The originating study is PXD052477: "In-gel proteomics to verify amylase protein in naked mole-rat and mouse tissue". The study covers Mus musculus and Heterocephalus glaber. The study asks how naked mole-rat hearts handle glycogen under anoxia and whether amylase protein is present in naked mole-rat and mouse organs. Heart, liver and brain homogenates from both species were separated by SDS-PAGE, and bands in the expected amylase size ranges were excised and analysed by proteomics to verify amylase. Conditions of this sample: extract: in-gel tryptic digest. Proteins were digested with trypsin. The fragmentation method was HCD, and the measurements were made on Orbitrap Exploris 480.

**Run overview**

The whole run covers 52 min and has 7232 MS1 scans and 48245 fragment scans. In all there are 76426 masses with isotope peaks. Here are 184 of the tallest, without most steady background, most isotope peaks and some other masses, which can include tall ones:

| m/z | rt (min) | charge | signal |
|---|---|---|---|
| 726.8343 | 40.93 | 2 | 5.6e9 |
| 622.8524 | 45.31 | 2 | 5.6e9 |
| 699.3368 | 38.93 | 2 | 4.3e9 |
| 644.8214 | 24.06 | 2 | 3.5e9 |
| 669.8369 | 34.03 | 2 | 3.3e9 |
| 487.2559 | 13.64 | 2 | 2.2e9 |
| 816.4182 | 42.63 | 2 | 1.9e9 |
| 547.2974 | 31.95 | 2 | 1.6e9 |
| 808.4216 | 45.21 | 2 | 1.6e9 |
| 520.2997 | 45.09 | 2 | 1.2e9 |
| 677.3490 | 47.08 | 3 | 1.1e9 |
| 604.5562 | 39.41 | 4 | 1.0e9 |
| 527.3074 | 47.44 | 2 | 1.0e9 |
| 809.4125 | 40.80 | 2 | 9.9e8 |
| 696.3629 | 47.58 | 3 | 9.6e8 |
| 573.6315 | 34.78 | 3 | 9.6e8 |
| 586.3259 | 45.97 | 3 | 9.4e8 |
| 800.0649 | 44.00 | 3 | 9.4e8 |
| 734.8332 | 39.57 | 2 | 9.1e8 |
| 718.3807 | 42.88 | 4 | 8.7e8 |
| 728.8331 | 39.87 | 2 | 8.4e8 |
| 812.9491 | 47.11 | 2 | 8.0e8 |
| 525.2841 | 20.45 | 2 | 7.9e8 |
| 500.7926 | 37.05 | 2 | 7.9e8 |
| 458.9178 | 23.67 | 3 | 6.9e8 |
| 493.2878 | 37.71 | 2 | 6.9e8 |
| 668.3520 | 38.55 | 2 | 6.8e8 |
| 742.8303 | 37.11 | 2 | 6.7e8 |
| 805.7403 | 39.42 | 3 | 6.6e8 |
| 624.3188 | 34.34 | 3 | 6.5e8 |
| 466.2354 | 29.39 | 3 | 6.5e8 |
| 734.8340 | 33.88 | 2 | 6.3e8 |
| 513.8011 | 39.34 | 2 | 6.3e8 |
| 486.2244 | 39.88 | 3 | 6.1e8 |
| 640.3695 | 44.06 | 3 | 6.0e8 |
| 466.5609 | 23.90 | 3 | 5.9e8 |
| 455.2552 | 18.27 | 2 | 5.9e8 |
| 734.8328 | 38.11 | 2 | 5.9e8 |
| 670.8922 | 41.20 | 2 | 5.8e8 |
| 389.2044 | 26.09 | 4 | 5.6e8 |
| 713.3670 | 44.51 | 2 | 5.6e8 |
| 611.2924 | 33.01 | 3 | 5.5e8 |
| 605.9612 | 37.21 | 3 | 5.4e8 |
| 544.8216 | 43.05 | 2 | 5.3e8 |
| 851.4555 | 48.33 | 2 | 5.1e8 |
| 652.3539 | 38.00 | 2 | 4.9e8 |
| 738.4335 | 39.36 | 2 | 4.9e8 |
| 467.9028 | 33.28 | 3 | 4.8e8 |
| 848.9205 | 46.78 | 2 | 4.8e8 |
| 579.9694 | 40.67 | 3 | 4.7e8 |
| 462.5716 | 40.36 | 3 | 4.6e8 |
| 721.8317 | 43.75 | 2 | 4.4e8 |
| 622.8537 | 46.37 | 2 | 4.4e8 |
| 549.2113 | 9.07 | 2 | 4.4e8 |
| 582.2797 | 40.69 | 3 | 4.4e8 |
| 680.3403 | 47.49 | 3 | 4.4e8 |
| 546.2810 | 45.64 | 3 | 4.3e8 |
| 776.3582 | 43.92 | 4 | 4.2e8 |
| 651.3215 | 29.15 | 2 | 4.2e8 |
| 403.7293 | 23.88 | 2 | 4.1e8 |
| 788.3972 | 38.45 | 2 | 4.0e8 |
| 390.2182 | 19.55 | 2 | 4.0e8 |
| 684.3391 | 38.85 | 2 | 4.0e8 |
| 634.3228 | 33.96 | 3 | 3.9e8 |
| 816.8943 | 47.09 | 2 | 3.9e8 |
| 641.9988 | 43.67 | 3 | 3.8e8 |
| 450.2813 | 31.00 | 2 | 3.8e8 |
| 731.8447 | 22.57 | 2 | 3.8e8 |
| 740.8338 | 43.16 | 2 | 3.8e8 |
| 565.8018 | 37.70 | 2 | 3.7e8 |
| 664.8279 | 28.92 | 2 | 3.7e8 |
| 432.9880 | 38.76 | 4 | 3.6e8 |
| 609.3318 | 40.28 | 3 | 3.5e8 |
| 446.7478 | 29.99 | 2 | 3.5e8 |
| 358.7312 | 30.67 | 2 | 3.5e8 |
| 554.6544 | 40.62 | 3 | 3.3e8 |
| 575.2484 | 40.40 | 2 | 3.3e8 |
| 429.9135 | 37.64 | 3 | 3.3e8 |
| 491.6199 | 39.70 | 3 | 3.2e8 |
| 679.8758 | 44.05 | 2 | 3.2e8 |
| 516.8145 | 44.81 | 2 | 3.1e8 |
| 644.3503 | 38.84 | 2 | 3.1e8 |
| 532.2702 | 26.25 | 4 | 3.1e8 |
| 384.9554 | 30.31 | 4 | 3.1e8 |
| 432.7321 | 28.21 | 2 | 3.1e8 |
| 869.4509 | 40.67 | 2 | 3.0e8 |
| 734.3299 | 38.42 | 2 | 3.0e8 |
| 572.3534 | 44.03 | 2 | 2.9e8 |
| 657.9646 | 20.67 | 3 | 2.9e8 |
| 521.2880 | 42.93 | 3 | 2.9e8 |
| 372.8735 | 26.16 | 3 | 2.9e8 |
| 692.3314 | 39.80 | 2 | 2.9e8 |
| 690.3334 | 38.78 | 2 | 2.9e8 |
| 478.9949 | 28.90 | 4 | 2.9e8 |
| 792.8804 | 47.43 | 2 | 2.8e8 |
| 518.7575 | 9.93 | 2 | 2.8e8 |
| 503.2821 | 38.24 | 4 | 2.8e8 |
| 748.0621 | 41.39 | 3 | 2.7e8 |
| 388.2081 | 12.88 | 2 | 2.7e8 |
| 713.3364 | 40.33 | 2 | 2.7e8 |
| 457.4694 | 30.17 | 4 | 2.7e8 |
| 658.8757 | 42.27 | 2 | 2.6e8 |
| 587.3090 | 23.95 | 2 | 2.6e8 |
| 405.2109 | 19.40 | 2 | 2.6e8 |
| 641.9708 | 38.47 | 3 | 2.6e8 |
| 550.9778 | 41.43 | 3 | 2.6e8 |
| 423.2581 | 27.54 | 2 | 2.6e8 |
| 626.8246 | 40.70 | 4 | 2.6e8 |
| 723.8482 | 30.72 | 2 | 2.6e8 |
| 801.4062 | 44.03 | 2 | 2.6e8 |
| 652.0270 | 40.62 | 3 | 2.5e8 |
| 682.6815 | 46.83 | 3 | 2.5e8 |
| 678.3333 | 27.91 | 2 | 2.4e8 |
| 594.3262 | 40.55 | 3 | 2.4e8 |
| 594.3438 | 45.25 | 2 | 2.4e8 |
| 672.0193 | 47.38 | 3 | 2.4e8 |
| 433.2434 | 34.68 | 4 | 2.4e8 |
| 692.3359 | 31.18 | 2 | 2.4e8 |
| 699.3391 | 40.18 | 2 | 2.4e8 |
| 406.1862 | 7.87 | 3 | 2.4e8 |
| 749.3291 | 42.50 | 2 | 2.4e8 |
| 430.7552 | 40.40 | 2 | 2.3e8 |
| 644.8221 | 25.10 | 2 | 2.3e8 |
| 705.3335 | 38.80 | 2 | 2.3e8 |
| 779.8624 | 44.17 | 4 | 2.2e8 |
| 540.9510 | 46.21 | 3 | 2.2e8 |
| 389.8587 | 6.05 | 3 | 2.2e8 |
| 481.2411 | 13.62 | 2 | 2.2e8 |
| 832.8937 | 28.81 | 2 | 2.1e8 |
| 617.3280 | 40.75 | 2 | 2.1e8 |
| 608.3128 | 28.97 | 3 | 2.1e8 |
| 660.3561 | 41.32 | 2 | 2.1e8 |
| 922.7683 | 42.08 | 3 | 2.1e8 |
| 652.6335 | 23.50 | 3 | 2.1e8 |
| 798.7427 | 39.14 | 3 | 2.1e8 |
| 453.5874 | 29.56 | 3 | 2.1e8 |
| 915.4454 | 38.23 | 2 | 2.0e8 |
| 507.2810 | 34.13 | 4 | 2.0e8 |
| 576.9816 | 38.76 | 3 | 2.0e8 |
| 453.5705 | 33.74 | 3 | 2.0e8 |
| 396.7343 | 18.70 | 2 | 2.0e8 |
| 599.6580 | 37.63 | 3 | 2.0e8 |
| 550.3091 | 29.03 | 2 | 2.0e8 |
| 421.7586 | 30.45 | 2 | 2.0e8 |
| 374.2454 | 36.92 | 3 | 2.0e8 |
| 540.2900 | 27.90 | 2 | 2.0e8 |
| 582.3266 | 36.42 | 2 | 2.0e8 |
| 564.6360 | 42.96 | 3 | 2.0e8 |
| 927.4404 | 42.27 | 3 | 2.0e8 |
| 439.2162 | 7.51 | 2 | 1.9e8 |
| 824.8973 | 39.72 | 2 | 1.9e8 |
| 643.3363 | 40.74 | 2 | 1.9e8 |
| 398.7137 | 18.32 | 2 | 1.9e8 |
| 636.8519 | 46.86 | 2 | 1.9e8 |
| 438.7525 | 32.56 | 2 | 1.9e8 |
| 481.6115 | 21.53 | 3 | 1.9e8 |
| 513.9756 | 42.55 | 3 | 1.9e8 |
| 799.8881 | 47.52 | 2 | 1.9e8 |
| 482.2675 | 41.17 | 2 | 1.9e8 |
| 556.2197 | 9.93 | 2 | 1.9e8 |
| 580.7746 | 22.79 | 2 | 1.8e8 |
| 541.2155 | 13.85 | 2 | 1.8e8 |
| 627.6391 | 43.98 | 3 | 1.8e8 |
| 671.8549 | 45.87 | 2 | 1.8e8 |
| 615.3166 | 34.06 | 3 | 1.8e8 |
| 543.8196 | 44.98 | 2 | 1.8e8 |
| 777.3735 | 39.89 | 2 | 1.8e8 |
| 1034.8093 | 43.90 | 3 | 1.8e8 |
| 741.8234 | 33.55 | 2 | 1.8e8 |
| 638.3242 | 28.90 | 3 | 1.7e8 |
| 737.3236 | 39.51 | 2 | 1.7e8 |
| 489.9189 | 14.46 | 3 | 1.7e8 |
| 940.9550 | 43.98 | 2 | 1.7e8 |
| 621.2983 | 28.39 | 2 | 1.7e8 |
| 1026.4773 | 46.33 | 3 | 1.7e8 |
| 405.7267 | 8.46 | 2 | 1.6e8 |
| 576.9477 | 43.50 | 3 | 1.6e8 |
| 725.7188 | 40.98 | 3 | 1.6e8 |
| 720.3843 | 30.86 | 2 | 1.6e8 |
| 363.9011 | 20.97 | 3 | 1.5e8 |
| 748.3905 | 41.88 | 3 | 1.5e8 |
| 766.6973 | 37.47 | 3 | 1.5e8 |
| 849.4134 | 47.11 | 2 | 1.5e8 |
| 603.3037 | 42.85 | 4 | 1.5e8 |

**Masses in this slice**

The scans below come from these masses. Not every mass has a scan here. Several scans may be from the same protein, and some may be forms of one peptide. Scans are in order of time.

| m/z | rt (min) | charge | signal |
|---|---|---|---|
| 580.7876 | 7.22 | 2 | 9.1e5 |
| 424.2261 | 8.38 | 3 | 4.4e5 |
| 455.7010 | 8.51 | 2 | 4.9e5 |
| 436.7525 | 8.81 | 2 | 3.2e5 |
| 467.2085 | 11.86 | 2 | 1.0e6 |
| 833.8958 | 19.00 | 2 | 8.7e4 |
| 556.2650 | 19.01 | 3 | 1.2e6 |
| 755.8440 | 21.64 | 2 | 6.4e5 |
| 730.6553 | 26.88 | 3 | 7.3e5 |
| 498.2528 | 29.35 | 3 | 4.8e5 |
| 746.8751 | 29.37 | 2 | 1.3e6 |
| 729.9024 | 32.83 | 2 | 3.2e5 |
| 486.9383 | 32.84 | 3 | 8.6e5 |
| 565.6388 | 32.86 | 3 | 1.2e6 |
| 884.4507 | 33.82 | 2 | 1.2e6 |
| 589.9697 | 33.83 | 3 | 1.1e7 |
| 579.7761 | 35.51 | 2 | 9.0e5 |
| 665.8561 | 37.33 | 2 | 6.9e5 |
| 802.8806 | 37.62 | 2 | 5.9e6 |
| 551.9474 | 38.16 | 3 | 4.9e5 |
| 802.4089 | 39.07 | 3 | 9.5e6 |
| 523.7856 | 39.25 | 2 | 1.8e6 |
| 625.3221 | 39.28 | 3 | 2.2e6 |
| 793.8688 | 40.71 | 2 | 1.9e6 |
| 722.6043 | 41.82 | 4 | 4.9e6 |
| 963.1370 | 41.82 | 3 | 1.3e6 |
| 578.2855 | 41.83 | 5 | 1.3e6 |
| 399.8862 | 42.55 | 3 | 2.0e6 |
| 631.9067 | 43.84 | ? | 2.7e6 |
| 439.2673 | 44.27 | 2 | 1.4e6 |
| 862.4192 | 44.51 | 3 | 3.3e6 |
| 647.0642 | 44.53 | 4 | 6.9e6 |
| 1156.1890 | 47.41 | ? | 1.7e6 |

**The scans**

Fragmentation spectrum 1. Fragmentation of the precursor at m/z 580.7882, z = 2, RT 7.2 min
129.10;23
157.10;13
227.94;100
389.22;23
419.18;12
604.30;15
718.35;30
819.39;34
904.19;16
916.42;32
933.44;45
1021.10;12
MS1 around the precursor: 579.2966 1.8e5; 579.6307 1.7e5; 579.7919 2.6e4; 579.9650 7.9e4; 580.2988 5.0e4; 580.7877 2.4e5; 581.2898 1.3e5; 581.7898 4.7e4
Proposed peptide: AGVNTNSQNQK
Conf.: 99%
Protein: thioredoxin-disulfide reductase (NADPH) (Txnrd2, A0AAX6P4E4, Heterocephalus glaber)
Peaks accounted for: y_1-H2O+ 129.10 | internal GV 157.10 | y_3+ 389.22 | y_5+ 604.30 | y_6+ 718.35 | y_7+ 819.39 | y_8-NH3+ 916.42 | y_8+ 933.44

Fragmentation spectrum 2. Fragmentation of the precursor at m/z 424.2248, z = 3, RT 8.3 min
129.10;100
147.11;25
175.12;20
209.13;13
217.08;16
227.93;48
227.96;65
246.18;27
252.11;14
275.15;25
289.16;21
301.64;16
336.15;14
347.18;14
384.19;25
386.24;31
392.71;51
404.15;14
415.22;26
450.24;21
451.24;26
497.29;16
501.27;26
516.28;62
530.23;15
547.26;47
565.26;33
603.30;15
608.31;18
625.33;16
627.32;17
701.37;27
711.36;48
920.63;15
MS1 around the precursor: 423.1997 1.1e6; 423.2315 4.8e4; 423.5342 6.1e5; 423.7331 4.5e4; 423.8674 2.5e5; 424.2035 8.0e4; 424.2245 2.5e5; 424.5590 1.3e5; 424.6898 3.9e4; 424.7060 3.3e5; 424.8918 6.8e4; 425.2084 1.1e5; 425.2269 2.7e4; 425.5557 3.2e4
Proposed peptide: KM(ox)AEAVQNHVK
Conf.: 99%
Protein: thioredoxin-disulfide reductase (NADPH) (Txnrd2, A0AAX6P4E4, Heterocephalus glaber)
Peaks accounted for: y_1-H2O+ 129.10 | y_1+ 147.11 | y_2+ 246.18 | b_3+ 347.18 | y_4+ 497.29 | b_5-NH3+ 530.23 | b_5+ 547.26 | y_5-NH3+ 608.31 | y_5+ 625.33

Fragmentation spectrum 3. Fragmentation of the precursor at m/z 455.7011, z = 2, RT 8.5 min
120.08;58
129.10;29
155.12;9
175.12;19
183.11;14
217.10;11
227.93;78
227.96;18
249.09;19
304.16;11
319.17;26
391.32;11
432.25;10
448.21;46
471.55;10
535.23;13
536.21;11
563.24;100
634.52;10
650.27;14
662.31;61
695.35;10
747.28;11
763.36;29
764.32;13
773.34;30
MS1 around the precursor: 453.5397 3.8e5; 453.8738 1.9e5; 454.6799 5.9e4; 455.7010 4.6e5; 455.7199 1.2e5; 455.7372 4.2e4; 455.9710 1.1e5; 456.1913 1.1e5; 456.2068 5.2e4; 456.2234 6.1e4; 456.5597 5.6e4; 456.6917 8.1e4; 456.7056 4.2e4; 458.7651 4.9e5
Proposed peptide: M(ox)TVDESGR
Conf.: 99%
Protein: WD repeat-containing protein 1 (WDR1, A0A0P6JMB0, Heterocephalus glaber)
Peaks accounted for: y_1+ 175.12 | b_2+ 249.09 | y_3+ 319.17 | y_4+ 448.21 | y_5+ 563.24 | y_6+ 662.31 | y_7+ 763.36

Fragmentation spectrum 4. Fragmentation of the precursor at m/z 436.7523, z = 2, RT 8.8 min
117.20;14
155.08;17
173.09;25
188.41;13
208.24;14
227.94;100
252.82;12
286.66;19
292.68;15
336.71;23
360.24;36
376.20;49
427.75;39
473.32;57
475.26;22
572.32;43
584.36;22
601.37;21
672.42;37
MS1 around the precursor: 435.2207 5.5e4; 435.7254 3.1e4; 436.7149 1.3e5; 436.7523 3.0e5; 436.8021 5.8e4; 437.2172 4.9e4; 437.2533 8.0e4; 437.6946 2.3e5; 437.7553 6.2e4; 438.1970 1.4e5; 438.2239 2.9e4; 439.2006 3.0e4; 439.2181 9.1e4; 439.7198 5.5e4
Proposed peptide: EAAQLGRK
Conf.: 99%
Protein: thioredoxin-disulfide reductase (NADPH) (Txnrd2, A0AAX6P4E4, Heterocephalus glaber)
Peaks accounted for: a_2+ 173.09 | y_5-NH3++ 292.68 | y_6++ 336.71 | y_3+ 360.24 | precursor-H2O++ 427.75 | y_4+ 473.32 | y_5-NH3+ 584.36 | y_6+ 672.42

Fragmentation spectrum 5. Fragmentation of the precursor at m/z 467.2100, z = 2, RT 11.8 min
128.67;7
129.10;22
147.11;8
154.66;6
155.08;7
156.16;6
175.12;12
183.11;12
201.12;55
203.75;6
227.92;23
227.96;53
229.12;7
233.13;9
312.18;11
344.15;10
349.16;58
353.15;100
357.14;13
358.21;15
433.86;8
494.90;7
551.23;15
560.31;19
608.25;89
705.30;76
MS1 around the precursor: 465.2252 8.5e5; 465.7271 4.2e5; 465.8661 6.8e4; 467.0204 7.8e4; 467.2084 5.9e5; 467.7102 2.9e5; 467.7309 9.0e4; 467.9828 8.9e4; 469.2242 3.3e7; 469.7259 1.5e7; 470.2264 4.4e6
Proposed peptide: unidentified

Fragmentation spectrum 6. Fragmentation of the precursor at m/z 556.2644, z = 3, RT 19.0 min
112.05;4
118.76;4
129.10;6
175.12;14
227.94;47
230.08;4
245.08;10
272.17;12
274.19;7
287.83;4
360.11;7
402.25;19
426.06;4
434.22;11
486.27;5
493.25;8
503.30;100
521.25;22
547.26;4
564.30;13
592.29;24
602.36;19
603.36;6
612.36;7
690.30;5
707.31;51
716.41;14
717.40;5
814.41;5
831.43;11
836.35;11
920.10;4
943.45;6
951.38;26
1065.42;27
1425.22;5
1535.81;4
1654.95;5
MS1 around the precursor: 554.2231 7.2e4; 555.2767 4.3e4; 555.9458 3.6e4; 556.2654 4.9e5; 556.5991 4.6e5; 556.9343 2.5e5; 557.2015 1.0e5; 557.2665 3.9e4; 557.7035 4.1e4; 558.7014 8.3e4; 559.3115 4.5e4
Proposed peptide: RYNSADEDNVTQVR
Conf.: 99%
Protein: Catalase (CAT, A0A0P6IZ76, Heterocephalus glaber)
Peaks accounted for: y_1+ 175.12 | internal DN 230.08 | internal DE 245.08 | y_2+ 274.19 | internal DED 360.11 | y_3+ 402.25 | b_3+ 434.22 | y_4-NH3+ 486.27 | a_4+ 493.25 | y_4+ 503.30 | b_4+ 521.25 | b_5+ 592.29 | y_5+ 602.36 | b_6+ 707.31 | y_6+ 716.41 | y_7-NH3+ 814.41 | y_7+ 831.43 | b_7+ 836.35 | y_8-NH3+ 943.45 | b_8+ 951.38 | b_9+ 1065.42

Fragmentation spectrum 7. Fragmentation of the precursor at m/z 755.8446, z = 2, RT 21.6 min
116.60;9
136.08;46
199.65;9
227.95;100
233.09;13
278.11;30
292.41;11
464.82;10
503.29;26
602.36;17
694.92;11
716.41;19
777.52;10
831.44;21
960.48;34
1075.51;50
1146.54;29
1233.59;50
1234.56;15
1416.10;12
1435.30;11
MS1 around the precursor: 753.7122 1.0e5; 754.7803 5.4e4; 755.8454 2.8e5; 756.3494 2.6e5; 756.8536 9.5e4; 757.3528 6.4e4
Relative to scan 6, the neutral mass is about 156.10 Da lighter. Shared peaks include scan 6's y_4+, y_5+, y_6+ and y_7+. Shifted by that mass: scan 6's b_3+ to 278.11 (b_2+ here).
Proposed peptide: YNSADEDNVTQVR
Conf.: 99%
Protein: Catalase (CAT, A0A0P6IZ76, Heterocephalus glaber)
Peaks accounted for: imm. Y 136.08 | b_2+ 278.11 | y_4+ 503.29 | y_5+ 602.36 | y_6+ 716.41 | y_7+ 831.44 | y_8+ 960.48 | y_9+ 1075.51 | y_10+ 1146.54 | y_11+ 1233.59

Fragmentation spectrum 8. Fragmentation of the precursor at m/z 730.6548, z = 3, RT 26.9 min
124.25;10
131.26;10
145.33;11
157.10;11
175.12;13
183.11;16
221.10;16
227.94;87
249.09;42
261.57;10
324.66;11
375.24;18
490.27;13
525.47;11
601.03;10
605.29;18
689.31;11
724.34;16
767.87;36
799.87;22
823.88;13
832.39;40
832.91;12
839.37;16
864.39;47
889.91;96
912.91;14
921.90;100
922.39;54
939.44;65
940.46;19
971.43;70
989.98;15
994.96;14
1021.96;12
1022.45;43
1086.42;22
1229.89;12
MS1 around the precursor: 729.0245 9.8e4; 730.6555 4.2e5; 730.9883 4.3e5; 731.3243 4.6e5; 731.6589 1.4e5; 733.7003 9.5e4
Proposed peptide: M(ox)TVDESGRLVSC(cam)SM(ox)DDTVR
Conf.: 99%
Protein: WD repeat-containing protein 1 (WDR1, A0A0P6JMB0, Heterocephalus glaber)
Peaks accounted for: y_1+ 175.12 | a_2+ 221.10 | b_2+ 249.09 | y_3+ 375.24 | y_4+ 490.27 | y_5+ 605.29 | y_14-CH4SO++ 767.87 | y_14++ 799.87 | y_15-CH4SO++ 832.39 | y_7+ 839.37 | y_15++ 864.39 | y_16-CH4SO++ 889.91 | y_16-H2O++ 912.91 | y_16++ 921.90 | y_17-CH4SO++ 939.44 | y_17++ 971.43 | y_18++ 1021.96 | y_9+ 1086.42

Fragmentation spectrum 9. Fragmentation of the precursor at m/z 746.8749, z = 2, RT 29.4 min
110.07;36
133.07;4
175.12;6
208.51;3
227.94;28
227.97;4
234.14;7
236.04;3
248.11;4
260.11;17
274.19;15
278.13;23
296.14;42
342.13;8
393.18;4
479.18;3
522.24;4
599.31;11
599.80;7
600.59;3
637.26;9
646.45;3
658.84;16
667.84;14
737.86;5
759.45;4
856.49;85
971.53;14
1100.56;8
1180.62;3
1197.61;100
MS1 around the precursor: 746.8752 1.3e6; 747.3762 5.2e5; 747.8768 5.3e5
Proposed peptide: ASHPEDPASVVEVR
Conf.: 99%
Protein: Dipeptidyl peptidase 2 (GW7_13133, G5BEJ5, Heterocephalus glaber)
Peaks accounted for: imm. H 110.07 | y_1+ 175.12 | y_2+ 274.19 | b_3-H2O+ 278.13 | b_3+ 296.14 | internal PED 342.13 | y_11++ 599.31 | b_6+ 637.26 | y_12-H2O++ 658.84 | y_12++ 667.84 | precursor-H2O++ 737.86 | y_8+ 856.49 | y_9+ 971.53 | y_10+ 1100.56 | y_11+ 1197.61

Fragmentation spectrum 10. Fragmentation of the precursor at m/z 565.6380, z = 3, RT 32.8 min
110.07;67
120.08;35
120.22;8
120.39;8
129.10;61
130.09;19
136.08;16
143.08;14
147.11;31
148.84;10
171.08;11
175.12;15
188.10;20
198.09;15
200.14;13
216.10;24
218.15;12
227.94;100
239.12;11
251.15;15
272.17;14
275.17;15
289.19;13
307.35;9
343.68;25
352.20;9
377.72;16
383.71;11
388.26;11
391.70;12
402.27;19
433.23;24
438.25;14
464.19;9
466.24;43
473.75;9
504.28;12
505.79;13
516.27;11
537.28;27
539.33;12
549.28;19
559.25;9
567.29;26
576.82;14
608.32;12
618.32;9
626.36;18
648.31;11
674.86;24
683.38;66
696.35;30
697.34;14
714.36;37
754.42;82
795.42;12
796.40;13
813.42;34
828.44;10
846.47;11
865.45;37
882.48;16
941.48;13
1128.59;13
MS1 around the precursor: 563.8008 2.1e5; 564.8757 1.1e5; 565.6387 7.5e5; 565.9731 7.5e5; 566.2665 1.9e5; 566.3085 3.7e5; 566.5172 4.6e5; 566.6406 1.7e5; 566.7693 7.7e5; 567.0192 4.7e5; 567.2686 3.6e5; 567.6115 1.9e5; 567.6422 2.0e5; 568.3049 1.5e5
Proposed peptide: NTIHTFVQAGSHLAAK
Conf.: 99%
Protein: Catalase (CAT, A0A0P6IZ76, Heterocephalus glaber)
Peaks accounted for: imm. H 110.07 | imm. F 120.08 | y_1-H2O+ 129.10 | y_1-NH3+ 130.09 | internal AA 143.08 | y_1+ 147.11 | a_2+ 188.10 | b_2-H2O+ 198.09 | y_2-H2O+ 200.14 | b_2+ 216.10 | y_2+ 218.15 | internal HT 239.12 | internal IH 251.15 | y_3+ 289.19 | internal TIH 352.20 | y_8++ 377.72 | y_4+ 402.27 | y_9-NH3++ 433.23 | a_4+ 438.25 | b_4+ 466.24 | y_5+ 539.33 | b_5-H2O+ 549.28 | b_5+ 567.29 | y_6+ 626.36 | y_13-H2O++ 674.86 | y_7+ 683.38 | b_6-H2O+ 696.35 | b_6+ 714.36 | y_8+ 754.42 | b_7-H2O+ 795.42 | b_7-NH3+ 796.40 | b_7+ 813.42 | y_9-NH3+ 865.45 | y_9+ 882.48 | b_8+ 941.48

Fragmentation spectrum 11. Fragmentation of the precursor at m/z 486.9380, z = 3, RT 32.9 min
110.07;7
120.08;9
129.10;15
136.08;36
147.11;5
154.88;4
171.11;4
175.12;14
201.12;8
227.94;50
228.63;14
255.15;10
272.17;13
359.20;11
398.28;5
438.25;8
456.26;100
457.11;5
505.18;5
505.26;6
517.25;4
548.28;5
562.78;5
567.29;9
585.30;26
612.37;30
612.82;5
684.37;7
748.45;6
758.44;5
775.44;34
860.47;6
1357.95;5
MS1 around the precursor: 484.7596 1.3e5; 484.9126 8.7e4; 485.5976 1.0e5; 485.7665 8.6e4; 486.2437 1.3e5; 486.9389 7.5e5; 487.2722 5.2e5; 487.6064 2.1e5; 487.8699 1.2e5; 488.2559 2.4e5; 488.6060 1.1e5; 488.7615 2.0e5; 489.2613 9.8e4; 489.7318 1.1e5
Proposed peptide: KVAVVDYVEPSPR
Conf.: 99%
Protein: thioredoxin-disulfide reductase (NADPH) (Txnrd2, A0AAX6P4E4, Heterocephalus glaber)
Peaks accounted for: imm. Y 136.08 | internal VA 171.11 | y_1+ 175.12 | y_4++ 228.63 | y_2-NH3+ 255.15 | y_2+ 272.17 | y_3+ 359.20 | b_4+ 398.28 | y_4-H2O+ 438.25 | y_4+ 456.26 | y_5-H2O+ 567.29 | y_5+ 585.30 | b_6+ 612.37 | y_6+ 684.37 | b_7+ 775.44

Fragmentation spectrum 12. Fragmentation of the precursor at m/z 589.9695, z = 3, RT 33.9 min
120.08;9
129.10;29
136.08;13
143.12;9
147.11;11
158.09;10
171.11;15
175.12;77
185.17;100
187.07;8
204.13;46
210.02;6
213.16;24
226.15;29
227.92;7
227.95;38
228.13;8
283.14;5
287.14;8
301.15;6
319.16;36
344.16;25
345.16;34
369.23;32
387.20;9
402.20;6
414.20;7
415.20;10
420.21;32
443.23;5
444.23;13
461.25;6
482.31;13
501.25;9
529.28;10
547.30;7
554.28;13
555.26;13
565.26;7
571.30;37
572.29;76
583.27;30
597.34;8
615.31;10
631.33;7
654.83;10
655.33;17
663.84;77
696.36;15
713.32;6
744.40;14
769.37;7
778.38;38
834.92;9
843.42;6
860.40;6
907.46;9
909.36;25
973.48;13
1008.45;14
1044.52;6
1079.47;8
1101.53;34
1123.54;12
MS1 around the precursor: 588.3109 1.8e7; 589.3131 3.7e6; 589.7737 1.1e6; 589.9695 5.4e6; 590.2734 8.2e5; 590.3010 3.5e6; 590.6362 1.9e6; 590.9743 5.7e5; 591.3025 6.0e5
Proposed peptide: VIGGDPKGNSFLYTN(deam)GK
Conf.: 99%
Protein: WD repeat-containing protein 1 (WDR1, A0A0P6JMB0, Heterocephalus glaber)
Peaks accounted for: imm. F 120.08 | y_1-H2O+ 129.10 | imm. Y 136.08 | internal IG-CO 143.12 | y_1+ 147.11 | internal IG 171.11 | a_2+ 185.17 | y_2+ 204.13 | b_2+ 213.16 | internal PK 226.15 | internal IGG 228.13 | y_3-H2O+ 301.15 | y_3+ 319.16 | y_4-H2O+ 402.20 | y_4+ 420.21 | y_5-H2O+ 565.26 | y_5+ 583.27 | y_11++ 615.31 | internal PKGNSF 631.33 | y_12-H2O++ 654.83 | y_12-NH3++ 655.33 | y_12++ 663.84 | y_6+ 696.36 | y_15-H2O++ 769.37 | y_15++ 778.38 | y_16++ 834.92 | y_7+ 843.42 | b_10-H2O+ 907.46 | y_10+ 1101.53

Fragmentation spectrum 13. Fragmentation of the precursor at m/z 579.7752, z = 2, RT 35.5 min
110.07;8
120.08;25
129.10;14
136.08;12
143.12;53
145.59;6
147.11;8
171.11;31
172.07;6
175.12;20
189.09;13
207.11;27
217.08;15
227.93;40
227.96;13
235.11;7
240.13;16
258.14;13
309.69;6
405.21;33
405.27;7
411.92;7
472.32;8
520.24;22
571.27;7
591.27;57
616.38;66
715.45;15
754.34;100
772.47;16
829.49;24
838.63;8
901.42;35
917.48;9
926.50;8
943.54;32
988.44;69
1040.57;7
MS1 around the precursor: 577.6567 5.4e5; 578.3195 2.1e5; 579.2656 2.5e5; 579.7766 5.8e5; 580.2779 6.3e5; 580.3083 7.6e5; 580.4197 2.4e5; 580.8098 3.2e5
Proposed peptide: GLSFYADTER
Conf.: 99%
Protein: Alpha-1-acid glycoprotein 1 (LOC101726398, A0AAX6QW93, Heterocephalus glaber)
Peaks accounted for: imm. F 120.08 | imm. Y 136.08 | a_2+ 143.12 | b_2+ 171.11 | y_1+ 175.12 | internal DT-CO 189.09 | internal SF-CO 207.11 | internal DT 217.08 | internal SF 235.11 | b_3-H2O+ 240.13 | b_3+ 258.14 | b_4+ 405.21 | y_4+ 520.24 | precursor-NH3++ 571.27 | y_5+ 591.27 | b_7+ 754.34 | y_7+ 901.42 | y_8+ 988.44

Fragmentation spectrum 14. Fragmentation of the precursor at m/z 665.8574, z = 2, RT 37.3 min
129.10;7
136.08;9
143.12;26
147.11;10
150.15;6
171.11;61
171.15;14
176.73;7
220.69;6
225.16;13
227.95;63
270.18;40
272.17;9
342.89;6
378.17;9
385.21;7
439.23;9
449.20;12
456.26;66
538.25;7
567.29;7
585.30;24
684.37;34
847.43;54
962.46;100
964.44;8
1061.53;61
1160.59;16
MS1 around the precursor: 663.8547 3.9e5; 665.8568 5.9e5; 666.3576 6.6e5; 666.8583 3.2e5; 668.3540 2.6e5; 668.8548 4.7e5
Relative to scan 11, the neutral mass is about 128.09 Da lighter. The peaks in common include that scan's y_2+, y_4+, y_5+ and y_6+. Moved by the same mass: scan 11's b_4+ to 270.18 (b_3+ here).
Proposed peptide: VAVVDYVEPSPR
Conf.: 99%
Protein: thioredoxin-disulfide reductase (NADPH) (Txnrd2, A0AAX6P4E4, Heterocephalus glaber)
Peaks accounted for: imm. Y 136.08 | a_2+ 143.12 | b_2+ 171.11 | b_3+ 270.18 | y_2+ 272.17 | internal VDY 378.17 | internal AVVD 385.21 | y_4-NH3+ 439.23 | y_4+ 456.26 | y_5-H2O+ 567.29 | y_5+ 585.30 | y_6+ 684.37 | y_7+ 847.43 | y_8+ 962.46 | y_9+ 1061.53 | y_10+ 1160.59

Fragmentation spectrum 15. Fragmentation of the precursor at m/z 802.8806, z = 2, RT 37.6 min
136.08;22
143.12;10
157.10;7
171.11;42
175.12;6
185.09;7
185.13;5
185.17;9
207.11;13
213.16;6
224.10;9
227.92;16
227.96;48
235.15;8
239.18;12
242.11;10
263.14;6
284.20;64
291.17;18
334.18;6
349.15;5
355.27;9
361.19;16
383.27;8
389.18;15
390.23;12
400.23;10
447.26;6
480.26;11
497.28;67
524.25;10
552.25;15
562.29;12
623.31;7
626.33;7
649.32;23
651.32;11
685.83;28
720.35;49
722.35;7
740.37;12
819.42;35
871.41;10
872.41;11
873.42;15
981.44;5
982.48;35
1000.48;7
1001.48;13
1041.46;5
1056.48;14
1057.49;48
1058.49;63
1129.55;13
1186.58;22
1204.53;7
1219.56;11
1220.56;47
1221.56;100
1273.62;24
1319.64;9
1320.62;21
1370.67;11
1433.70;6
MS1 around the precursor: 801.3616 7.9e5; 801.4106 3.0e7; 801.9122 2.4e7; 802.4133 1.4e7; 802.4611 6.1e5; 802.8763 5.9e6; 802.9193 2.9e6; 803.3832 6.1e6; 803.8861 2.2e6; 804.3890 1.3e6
Proposed peptide: YAPSGFYVASGDVSGK
Conf.: 90%
Protein: WD repeat-containing protein 1 (WDR1, A0A0P6JMB0, Heterocephalus glaber)
Peaks accounted for: imm. Y 136.08 | a_2+ 207.11 | internal PSG-H2O 224.10 | internal PSG 242.11 | y_3+ 291.17 | internal YVA 334.18 | internal PSGF 389.18 | y_4+ 390.23 | internal PSGFY 552.25 | y_6+ 562.29 | y_7+ 649.32 | internal PSGFYV 651.32 | y_14++ 685.83 | y_8+ 720.35 | y_9+ 819.42 | y_10+ 982.48 | y_11+ 1129.55 | y_12+ 1186.58 | y_13+ 1273.62 | y_14+ 1370.67
Further peaks fit a co-eluting peptide: VALVYGQMNEPPGAR/2 at m/z 801.41, with b_2+ 171.11 | y_1+ 175.12 | b_3+ 284.20 | b_4+ 383.27 | y_4+ 400.23 | y_5+ 497.28 | y_6+ 626.33 | y_7+ 740.37 | y_8+ 871.41 | y_10+ 1056.48 | y_11+ 1219.56

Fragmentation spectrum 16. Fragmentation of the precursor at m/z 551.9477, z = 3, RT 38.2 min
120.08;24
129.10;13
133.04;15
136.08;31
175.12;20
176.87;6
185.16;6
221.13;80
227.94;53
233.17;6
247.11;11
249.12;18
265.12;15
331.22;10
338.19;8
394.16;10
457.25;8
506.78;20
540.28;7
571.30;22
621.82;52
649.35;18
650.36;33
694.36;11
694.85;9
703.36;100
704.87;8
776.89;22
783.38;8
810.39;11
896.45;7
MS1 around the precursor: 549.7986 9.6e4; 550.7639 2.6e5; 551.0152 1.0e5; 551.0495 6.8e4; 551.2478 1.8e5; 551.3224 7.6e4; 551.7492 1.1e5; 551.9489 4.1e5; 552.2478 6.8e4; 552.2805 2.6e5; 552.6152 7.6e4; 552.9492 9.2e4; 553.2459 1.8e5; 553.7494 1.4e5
Proposed peptide: TFYTEVLNEPERR
Conf.: 99%
Protein: Catalase (CAT, A0A0P6IZ76, Heterocephalus glaber)
Peaks accounted for: imm. F 120.08 | imm. Y 136.08 | y_1+ 175.12 | a_2+ 221.13 | internal YT-H2O 247.11 | b_2+ 249.12 | internal YT 265.12 | y_2+ 331.22 | internal YTE 394.16 | y_7++ 457.25 | y_8++ 506.78 | y_4-NH3+ 540.28 | y_9++ 571.30 | y_10++ 621.82 | y_11-H2O++ 694.36 | y_11-NH3++ 694.85 | y_11++ 703.36 | y_12++ 776.89 | y_6-NH3+ 783.38 | y_7-NH3+ 896.45

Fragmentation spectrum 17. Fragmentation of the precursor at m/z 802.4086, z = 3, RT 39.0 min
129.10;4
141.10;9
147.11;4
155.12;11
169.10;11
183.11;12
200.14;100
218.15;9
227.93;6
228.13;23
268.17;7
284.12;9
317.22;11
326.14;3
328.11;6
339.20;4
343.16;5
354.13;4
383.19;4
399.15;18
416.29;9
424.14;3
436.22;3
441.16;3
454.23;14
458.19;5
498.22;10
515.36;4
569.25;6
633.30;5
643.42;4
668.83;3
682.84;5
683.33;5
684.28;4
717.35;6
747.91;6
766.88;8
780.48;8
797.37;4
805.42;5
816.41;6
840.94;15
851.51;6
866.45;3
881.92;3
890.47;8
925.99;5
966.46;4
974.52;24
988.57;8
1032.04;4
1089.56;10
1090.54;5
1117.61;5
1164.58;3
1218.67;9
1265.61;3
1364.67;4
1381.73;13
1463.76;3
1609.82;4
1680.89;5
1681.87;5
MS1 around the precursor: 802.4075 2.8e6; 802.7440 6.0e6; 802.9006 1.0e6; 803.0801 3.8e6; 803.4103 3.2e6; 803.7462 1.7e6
Proposed peptide: NIDDPAVADIYTEHAHQVVVAK
Conf.: 99%
Protein: WD repeat-containing protein 1 (WDR1, A0A0P6JMB0, Heterocephalus glaber)
Peaks accounted for: y_1-H2O+ 129.10 | internal PA-CO 141.10 | y_1+ 147.11 | internal PA 169.10 | a_2+ 200.14 | y_2+ 218.15 | b_2+ 228.13 | internal PAV 268.17 | internal DPA 284.12 | y_3+ 317.22 | b_3-NH3+ 326.14 | internal DDP 328.11 | internal PAVA 339.20 | b_3+ 343.16 | internal DPAV 383.19 | internal DDPA 399.15 | y_4+ 416.29 | b_4-NH3+ 441.16 | internal PAVAD 454.23 | b_4+ 458.19 | y_5+ 515.36 | y_6+ 643.42 | y_13++ 747.91 | y_7+ 780.48 | y_14++ 805.42 | y_15++ 840.94 | y_8+ 851.51 | y_16++ 890.47 | y_17++ 925.99 | y_18++ 974.52 | y_9+ 988.57 | y_19++ 1032.04 | y_10+ 1117.61 | y_11+ 1218.67 | y_12+ 1381.73 | y_14+ 1609.82 | y_15+ 1680.89

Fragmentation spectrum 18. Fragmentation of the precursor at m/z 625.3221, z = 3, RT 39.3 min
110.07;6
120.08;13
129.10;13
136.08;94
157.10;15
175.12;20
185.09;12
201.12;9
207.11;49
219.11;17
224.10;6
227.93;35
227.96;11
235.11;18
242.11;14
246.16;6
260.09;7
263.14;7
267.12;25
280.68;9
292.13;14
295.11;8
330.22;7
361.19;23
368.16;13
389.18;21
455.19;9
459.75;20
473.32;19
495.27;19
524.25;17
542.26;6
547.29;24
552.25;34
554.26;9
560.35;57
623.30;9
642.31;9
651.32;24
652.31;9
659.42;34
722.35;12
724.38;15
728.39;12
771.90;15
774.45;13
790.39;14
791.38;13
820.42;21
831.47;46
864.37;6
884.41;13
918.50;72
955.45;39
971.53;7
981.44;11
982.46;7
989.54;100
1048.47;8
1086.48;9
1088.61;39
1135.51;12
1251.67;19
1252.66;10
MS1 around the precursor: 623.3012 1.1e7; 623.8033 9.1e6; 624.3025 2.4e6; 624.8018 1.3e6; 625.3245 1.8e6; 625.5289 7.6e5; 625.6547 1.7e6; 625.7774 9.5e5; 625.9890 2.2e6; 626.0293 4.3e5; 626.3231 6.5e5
Relative to scan 15, this peptide measures about 269.20 Da heavier. Shifted by that mass: scan 15's y_3+ to 560.35 (y_5+ here), y_4+ to 659.42 (y_6+ here), y_6+ to 831.47 (y_8+ here), y_7+ to 918.50 (y_9+ here), y_8+ to 989.54 (y_10+ here).
Proposed peptide: YAPSGFYVASGDVSGKLR
Conf.: 99%
Protein: WD repeat-containing protein 1 (WDR1, A0A0P6JMB0, Heterocephalus glaber)
Peaks accounted for: imm. F 120.08 | imm. Y 136.08 | internal PS-CO 157.10 | y_1+ 175.12 | internal PS 185.09 | a_2+ 207.11 | internal PSG-H2O 224.10 | b_2+ 235.11 | internal PSG 242.11 | internal SGD 260.09 | internal YV 263.14 | y_5++ 280.68 | internal SGF 292.13 | y_6++ 330.22 | internal GFY 368.16 | internal PSGF 389.18 | internal SGFY 455.19 | y_9++ 459.75 | y_4+ 473.32 | y_10++ 495.27 | y_16+++ 547.29 | internal PSGFY 552.25 | y_5+ 560.35 | internal PSGFYV 651.32 | y_6+ 659.42 | y_14++ 728.39 | y_15++ 771.90 | y_7+ 774.45 | y_16++ 820.42 | y_8+ 831.47 | y_9+ 918.50 | y_10-H2O+ 971.53 | y_10+ 989.54 | y_11+ 1088.61 | y_12+ 1251.67
Further peaks fit a co-eluting peptide: YMAC(cam)C(cam)LLYR/2 at m/z 625.28, with b_2+ 295.11 | y_5+ 724.38 | y_6+ 884.41 | y_7+ 955.45 | y_8+ 1086.48

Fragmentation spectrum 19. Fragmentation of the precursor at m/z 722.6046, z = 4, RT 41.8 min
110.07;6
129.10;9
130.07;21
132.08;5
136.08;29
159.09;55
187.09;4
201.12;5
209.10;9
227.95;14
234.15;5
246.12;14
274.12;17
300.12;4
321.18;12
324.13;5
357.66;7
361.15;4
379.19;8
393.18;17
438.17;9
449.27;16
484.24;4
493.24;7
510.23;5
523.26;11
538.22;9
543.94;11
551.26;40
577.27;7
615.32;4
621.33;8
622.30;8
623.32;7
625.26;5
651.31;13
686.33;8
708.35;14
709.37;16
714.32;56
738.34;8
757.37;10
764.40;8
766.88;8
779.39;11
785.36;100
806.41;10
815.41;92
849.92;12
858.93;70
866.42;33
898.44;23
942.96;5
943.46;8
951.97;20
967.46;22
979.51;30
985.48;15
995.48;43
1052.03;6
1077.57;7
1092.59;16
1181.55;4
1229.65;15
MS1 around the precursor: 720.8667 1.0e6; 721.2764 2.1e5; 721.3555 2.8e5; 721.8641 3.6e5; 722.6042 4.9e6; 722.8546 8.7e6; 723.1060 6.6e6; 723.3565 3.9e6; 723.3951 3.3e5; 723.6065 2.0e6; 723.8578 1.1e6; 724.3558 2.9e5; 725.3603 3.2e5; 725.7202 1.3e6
Proposed peptide: AHDGGIYAISWSPDSTHLLSASGDKSSK
Conf.: 99%
Protein: WD repeat-containing protein 1 (WDR1, A0A0P6JMB0, Heterocephalus glaber)
Peaks accounted for: imm. H 110.07 | y_1-H2O+ 129.10 | imm. Y 136.08 | imm. W 159.09 | internal IS 201.12 | b_2+ 209.10 | y_2+ 234.15 | internal SW-CO 246.12 | internal SW 274.12 | internal SPD 300.12 | y_3+ 321.18 | b_3+ 324.13 | b_7++ 357.66 | internal SWS 361.15 | b_8++ 393.18 | b_5+ 438.17 | y_4+ 449.27 | b_10-H2O++ 484.24 | b_10++ 493.24 | a_6+ 523.26 | y_16+++ 543.94 | b_6+ 551.26 | b_11-H2O++ 577.27 | y_12++ 615.32 | y_6+ 621.33 | internal PDSTHL 651.31 | a_7+ 686.33 | y_7+ 708.35 | y_14++ 709.37 | b_7+ 714.32 | a_8+ 757.37 | y_15++ 766.88 | y_8+ 779.39 | b_8+ 785.36 | y_16-H2O++ 806.41 | y_16++ 815.41 | y_17-H2O++ 849.92 | y_17++ 858.93 | y_9+ 866.42 | b_9+ 898.44 | y_18-H2O++ 942.96 | y_18-H2O++ iso1 943.46 | y_18++ 951.97 | b_10-H2O+ 967.46 | y_10+ 979.51 | b_10+ 985.48 | y_19++ 995.48 | y_20++ 1052.03 | y_11+ 1092.59 | y_12+ 1229.65

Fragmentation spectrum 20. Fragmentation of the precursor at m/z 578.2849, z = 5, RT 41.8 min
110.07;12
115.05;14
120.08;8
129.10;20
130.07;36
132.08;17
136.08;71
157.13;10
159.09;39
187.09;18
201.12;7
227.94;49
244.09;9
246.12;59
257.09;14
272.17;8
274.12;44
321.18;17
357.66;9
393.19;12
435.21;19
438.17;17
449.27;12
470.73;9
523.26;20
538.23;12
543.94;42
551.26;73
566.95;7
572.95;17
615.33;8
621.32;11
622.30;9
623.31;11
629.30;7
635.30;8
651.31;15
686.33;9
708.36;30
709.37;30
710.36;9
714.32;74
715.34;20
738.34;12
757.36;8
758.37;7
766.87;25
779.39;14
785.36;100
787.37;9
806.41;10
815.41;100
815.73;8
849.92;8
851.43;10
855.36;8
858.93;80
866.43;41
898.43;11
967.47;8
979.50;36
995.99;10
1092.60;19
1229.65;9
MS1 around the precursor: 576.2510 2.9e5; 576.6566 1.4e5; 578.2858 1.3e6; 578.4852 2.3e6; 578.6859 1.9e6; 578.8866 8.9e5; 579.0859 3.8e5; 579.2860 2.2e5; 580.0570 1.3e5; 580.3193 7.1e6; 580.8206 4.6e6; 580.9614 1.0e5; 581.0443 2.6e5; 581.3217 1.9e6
Same neutral mass as scan 19, in a different charge state and at about the same time. Recurring here: scan 19's y_11+, y_12+, y_12++, y_14++, y_15++, y_16++, y_16+++ and y_17++.
Proposed peptide: AHDGGIYAISWSPDSTHLLSASGDKSSK
Conf.: 99%
Protein: WD repeat-containing protein 1 (WDR1, A0A0P6JMB0, Heterocephalus glaber)
Peaks accounted for: imm. H 110.07 | internal GG 115.05 | y_1-H2O+ 129.10 | imm. Y 136.08 | imm. W 159.09 | internal IS 201.12 | internal SW-CO 246.12 | internal SW 274.12 | y_3+ 321.18 | b_7++ 357.66 | b_8++ 393.19 | b_5+ 438.17 | y_4+ 449.27 | a_6+ 523.26 | internal PDSTH 538.23 | y_16+++ 543.94 | b_6+ 551.26 | y_17+++ 572.95 | y_12++ 615.33 | y_6+ 621.32 | internal PDSTHL 651.31 | a_7+ 686.33 | y_7+ 708.36 | y_14++ 709.37 | b_7+ 714.32 | a_8+ 757.36 | y_15-NH3++ 758.37 | y_15++ 766.87 | y_8+ 779.39 | b_8+ 785.36 | y_16-H2O++ 806.41 | y_16++ 815.41 | y_17-H2O++ 849.92 | y_17++ 858.93 | y_9+ 866.43 | b_9+ 898.43 | b_10-H2O+ 967.47 | y_10+ 979.50 | y_11+ 1092.60 | y_12+ 1229.65

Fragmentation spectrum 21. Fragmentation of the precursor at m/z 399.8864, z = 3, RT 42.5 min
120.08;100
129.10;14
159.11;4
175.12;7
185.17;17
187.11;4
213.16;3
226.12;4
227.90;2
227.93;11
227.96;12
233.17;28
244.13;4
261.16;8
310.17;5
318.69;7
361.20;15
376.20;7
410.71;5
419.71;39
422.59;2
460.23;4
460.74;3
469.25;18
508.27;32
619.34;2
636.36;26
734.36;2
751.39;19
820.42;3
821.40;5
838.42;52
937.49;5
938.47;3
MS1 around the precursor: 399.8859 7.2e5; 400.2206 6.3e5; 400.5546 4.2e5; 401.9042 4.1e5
Proposed peptide: FLVSDKFWR
Conf.: 99%
Protein: Dipeptidyl peptidase 2 (GW7_13133, G5BEJ5, Heterocephalus glaber)
Peaks accounted for: imm. F 120.08 | internal VS-CO 159.11 | y_1+ 175.12 | internal LV-CO 185.17 | internal VS 187.11 | internal LV 213.16 | a_2+ 233.17 | internal DK 244.13 | b_2+ 261.16 | y_4-NH3++ 310.17 | y_4++ 318.69 | y_2+ 361.20 | y_5++ 376.20 | y_6++ 419.71 | y_7++ 469.25 | y_3+ 508.27 | y_4-NH3+ 619.34 | y_4+ 636.36 | y_5-NH3+ 734.36 | y_5+ 751.39 | y_6-NH3+ 821.40 | y_6+ 838.42 | y_7+ 937.49

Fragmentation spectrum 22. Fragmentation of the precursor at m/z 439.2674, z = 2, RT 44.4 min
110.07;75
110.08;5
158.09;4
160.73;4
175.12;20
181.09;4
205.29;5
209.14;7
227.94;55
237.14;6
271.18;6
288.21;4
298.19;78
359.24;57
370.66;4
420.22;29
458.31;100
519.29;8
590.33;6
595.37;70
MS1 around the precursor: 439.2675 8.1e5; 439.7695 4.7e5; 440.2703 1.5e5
Proposed peptide: KYQAVLR
Conf.: 55%
Lower-ranked matches: AYGKVALR (confidence 5%); something unlisted (confidence 40%)
Another sequence also explains some of the peaks.
Peaks accounted for (best match): y_1-NH3+ 158.09 | y_1+ 175.12 | y_2-NH3+ 271.18 | y_2+ 288.21 | b_3+ 420.22 | y_4+ 458.31 | b_5+ 590.33

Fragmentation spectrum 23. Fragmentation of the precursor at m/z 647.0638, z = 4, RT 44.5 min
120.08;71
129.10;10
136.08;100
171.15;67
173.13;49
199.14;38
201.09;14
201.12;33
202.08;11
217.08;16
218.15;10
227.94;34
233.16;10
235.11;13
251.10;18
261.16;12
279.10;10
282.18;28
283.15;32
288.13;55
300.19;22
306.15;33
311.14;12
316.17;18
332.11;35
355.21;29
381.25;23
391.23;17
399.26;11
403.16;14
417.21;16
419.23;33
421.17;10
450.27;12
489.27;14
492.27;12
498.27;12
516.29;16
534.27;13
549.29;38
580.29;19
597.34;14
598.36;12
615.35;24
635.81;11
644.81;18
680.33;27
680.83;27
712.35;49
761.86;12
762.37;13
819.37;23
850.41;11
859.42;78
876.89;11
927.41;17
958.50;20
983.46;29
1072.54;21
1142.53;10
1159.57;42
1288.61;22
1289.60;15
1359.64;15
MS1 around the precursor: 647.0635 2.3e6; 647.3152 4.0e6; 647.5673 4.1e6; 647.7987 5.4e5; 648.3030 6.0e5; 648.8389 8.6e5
Proposed peptide: VVTVFSVTDDYAESNVFYGHHAK
Conf.: 99%
Protein: WD repeat-containing protein 1 (WDR1, A0A0P6JMB0, Heterocephalus glaber)
Peaks accounted for: imm. F 120.08 | y_1-H2O+ 129.10 | imm. Y 136.08 | a_2+ 171.15 | b_2+ 199.14 | internal AE 201.09 | y_2-NH3+ 201.12 | internal SN 202.08 | internal TD 217.08 | y_2+ 218.15 | internal FS 235.11 | internal DY-CO 251.10 | internal DY 279.10 | b_3-H2O+ 282.18 | internal FY-CO 283.15 | b_3+ 300.19 | internal FY 311.14 | internal TDD 332.11 | y_3+ 355.21 | b_4-H2O+ 381.25 | b_4+ 399.26 | y_4+ 492.27 | y_5+ 549.29 | y_10++ 580.29 | b_6-H2O+ 615.35 | y_11-H2O++ 635.81 | y_11++ 644.81 | y_12++ 680.33 | y_12++ iso1 680.83 | y_6+ 712.35 | y_13++ 761.86 | y_14++ 819.37 | y_7+ 859.42 | y_15++ 876.89 | y_16++ 927.41 | y_8+ 958.50 | y_9+ 1072.54 | y_10-NH3+ 1142.53 | y_10+ 1159.57 | y_11+ 1288.61 | y_12+ 1359.64

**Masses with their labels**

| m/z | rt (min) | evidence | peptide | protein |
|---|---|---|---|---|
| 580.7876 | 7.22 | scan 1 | AGVNTNSQNQK | Txnrd2 |
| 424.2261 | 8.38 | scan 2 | KM(ox)AEAVQNHVK | Txnrd2 |
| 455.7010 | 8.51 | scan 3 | M(ox)TVDESGR | WDR1 |
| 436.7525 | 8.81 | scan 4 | EAAQLGRK | Txnrd2 |
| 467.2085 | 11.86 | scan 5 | unassigned | - |
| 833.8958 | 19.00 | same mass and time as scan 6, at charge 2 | RYNSADEDNVTQVR | CAT |
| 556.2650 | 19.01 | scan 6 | RYNSADEDNVTQVR | CAT |
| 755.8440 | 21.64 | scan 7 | YNSADEDNVTQVR | CAT |
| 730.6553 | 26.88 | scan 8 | M(ox)TVDESGRLVSC(cam)SM(ox)DDTVR | WDR1 |
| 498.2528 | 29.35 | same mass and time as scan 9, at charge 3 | ASHPEDPASVVEVR | Dipeptidyl peptidase 2 (G5BEJ5) |
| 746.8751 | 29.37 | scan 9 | ASHPEDPASVVEVR | Dipeptidyl peptidase 2 (G5BEJ5) |
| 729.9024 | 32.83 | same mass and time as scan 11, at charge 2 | KVAVVDYVEPSPR | Txnrd2 |
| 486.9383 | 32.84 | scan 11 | KVAVVDYVEPSPR | Txnrd2 |
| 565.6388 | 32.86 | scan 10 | NTIHTFVQAGSHLAAK | CAT |
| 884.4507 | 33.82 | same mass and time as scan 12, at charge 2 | VIGGDPKGNSFLYTN(deam)GK | WDR1 |
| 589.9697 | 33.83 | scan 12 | VIGGDPKGNSFLYTN(deam)GK | WDR1 |
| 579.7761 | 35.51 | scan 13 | GLSFYADTER | Alpha-1-acid glycoprotein 1 (A0AAX6QW93) |
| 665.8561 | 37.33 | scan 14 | VAVVDYVEPSPR | Txnrd2 |
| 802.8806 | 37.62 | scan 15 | YAPSGFYVASGDVSGK | WDR1 |
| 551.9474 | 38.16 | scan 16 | TFYTEVLNEPERR | CAT |
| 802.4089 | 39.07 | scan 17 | NIDDPAVADIYTEHAHQVVVAK | WDR1 |
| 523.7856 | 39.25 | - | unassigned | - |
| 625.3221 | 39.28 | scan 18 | YAPSGFYVASGDVSGKLR | WDR1 |
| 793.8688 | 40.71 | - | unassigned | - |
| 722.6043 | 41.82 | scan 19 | AHDGGIYAISWSPDSTHLLSASGDKSSK | WDR1 |
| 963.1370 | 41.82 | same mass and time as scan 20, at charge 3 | AHDGGIYAISWSPDSTHLLSASGDKSSK | WDR1 |
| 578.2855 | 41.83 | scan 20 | AHDGGIYAISWSPDSTHLLSASGDKSSK | WDR1 |
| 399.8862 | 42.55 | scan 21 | FLVSDKFWR | Dipeptidyl peptidase 2 (G5BEJ5) |
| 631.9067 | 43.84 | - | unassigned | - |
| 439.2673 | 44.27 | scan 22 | KYQAVLR (uncertain) | - |
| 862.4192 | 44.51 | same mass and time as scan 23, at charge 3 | VVTVFSVTDDYAESNVFYGHHAK | WDR1 |
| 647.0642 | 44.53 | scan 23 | VVTVFSVTDDYAESNVFYGHHAK | WDR1 |
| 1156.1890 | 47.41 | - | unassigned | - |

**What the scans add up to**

- Scans 1, 2, 4, 11 and 14: 5 peptides of thioredoxin-disulfide reductase (NADPH) (Txnrd2, A0AAX6P4E4, Heterocephalus glaber). These scans cover residues 59-78, 129-139 and 332-342 of its 524 residues.
- Scans 3, 8, 12, 15, 17, 18, 19, 20 and 23: 8 peptides of WD repeat-containing protein 1 (WDR1, A0A0P6JMB0, Heterocephalus glaber). These scans cover residues 22-38, 44-83, 232-259, 371-389 and 512-534 of its 606 residues.
- Scans 6, 7, 10 and 16: 4 peptides of Catalase (CAT, A0A0P6IZ76, Heterocephalus glaber). These scans cover residues 431-457 and 507-522 of its 527 residues.
- Scans 9 and 21: 2 peptides of Dipeptidyl peptidase 2 (GW7_13133, G5BEJ5, Heterocephalus glaber). These scans cover residues 65-73 and 457-470 of its 515 residues.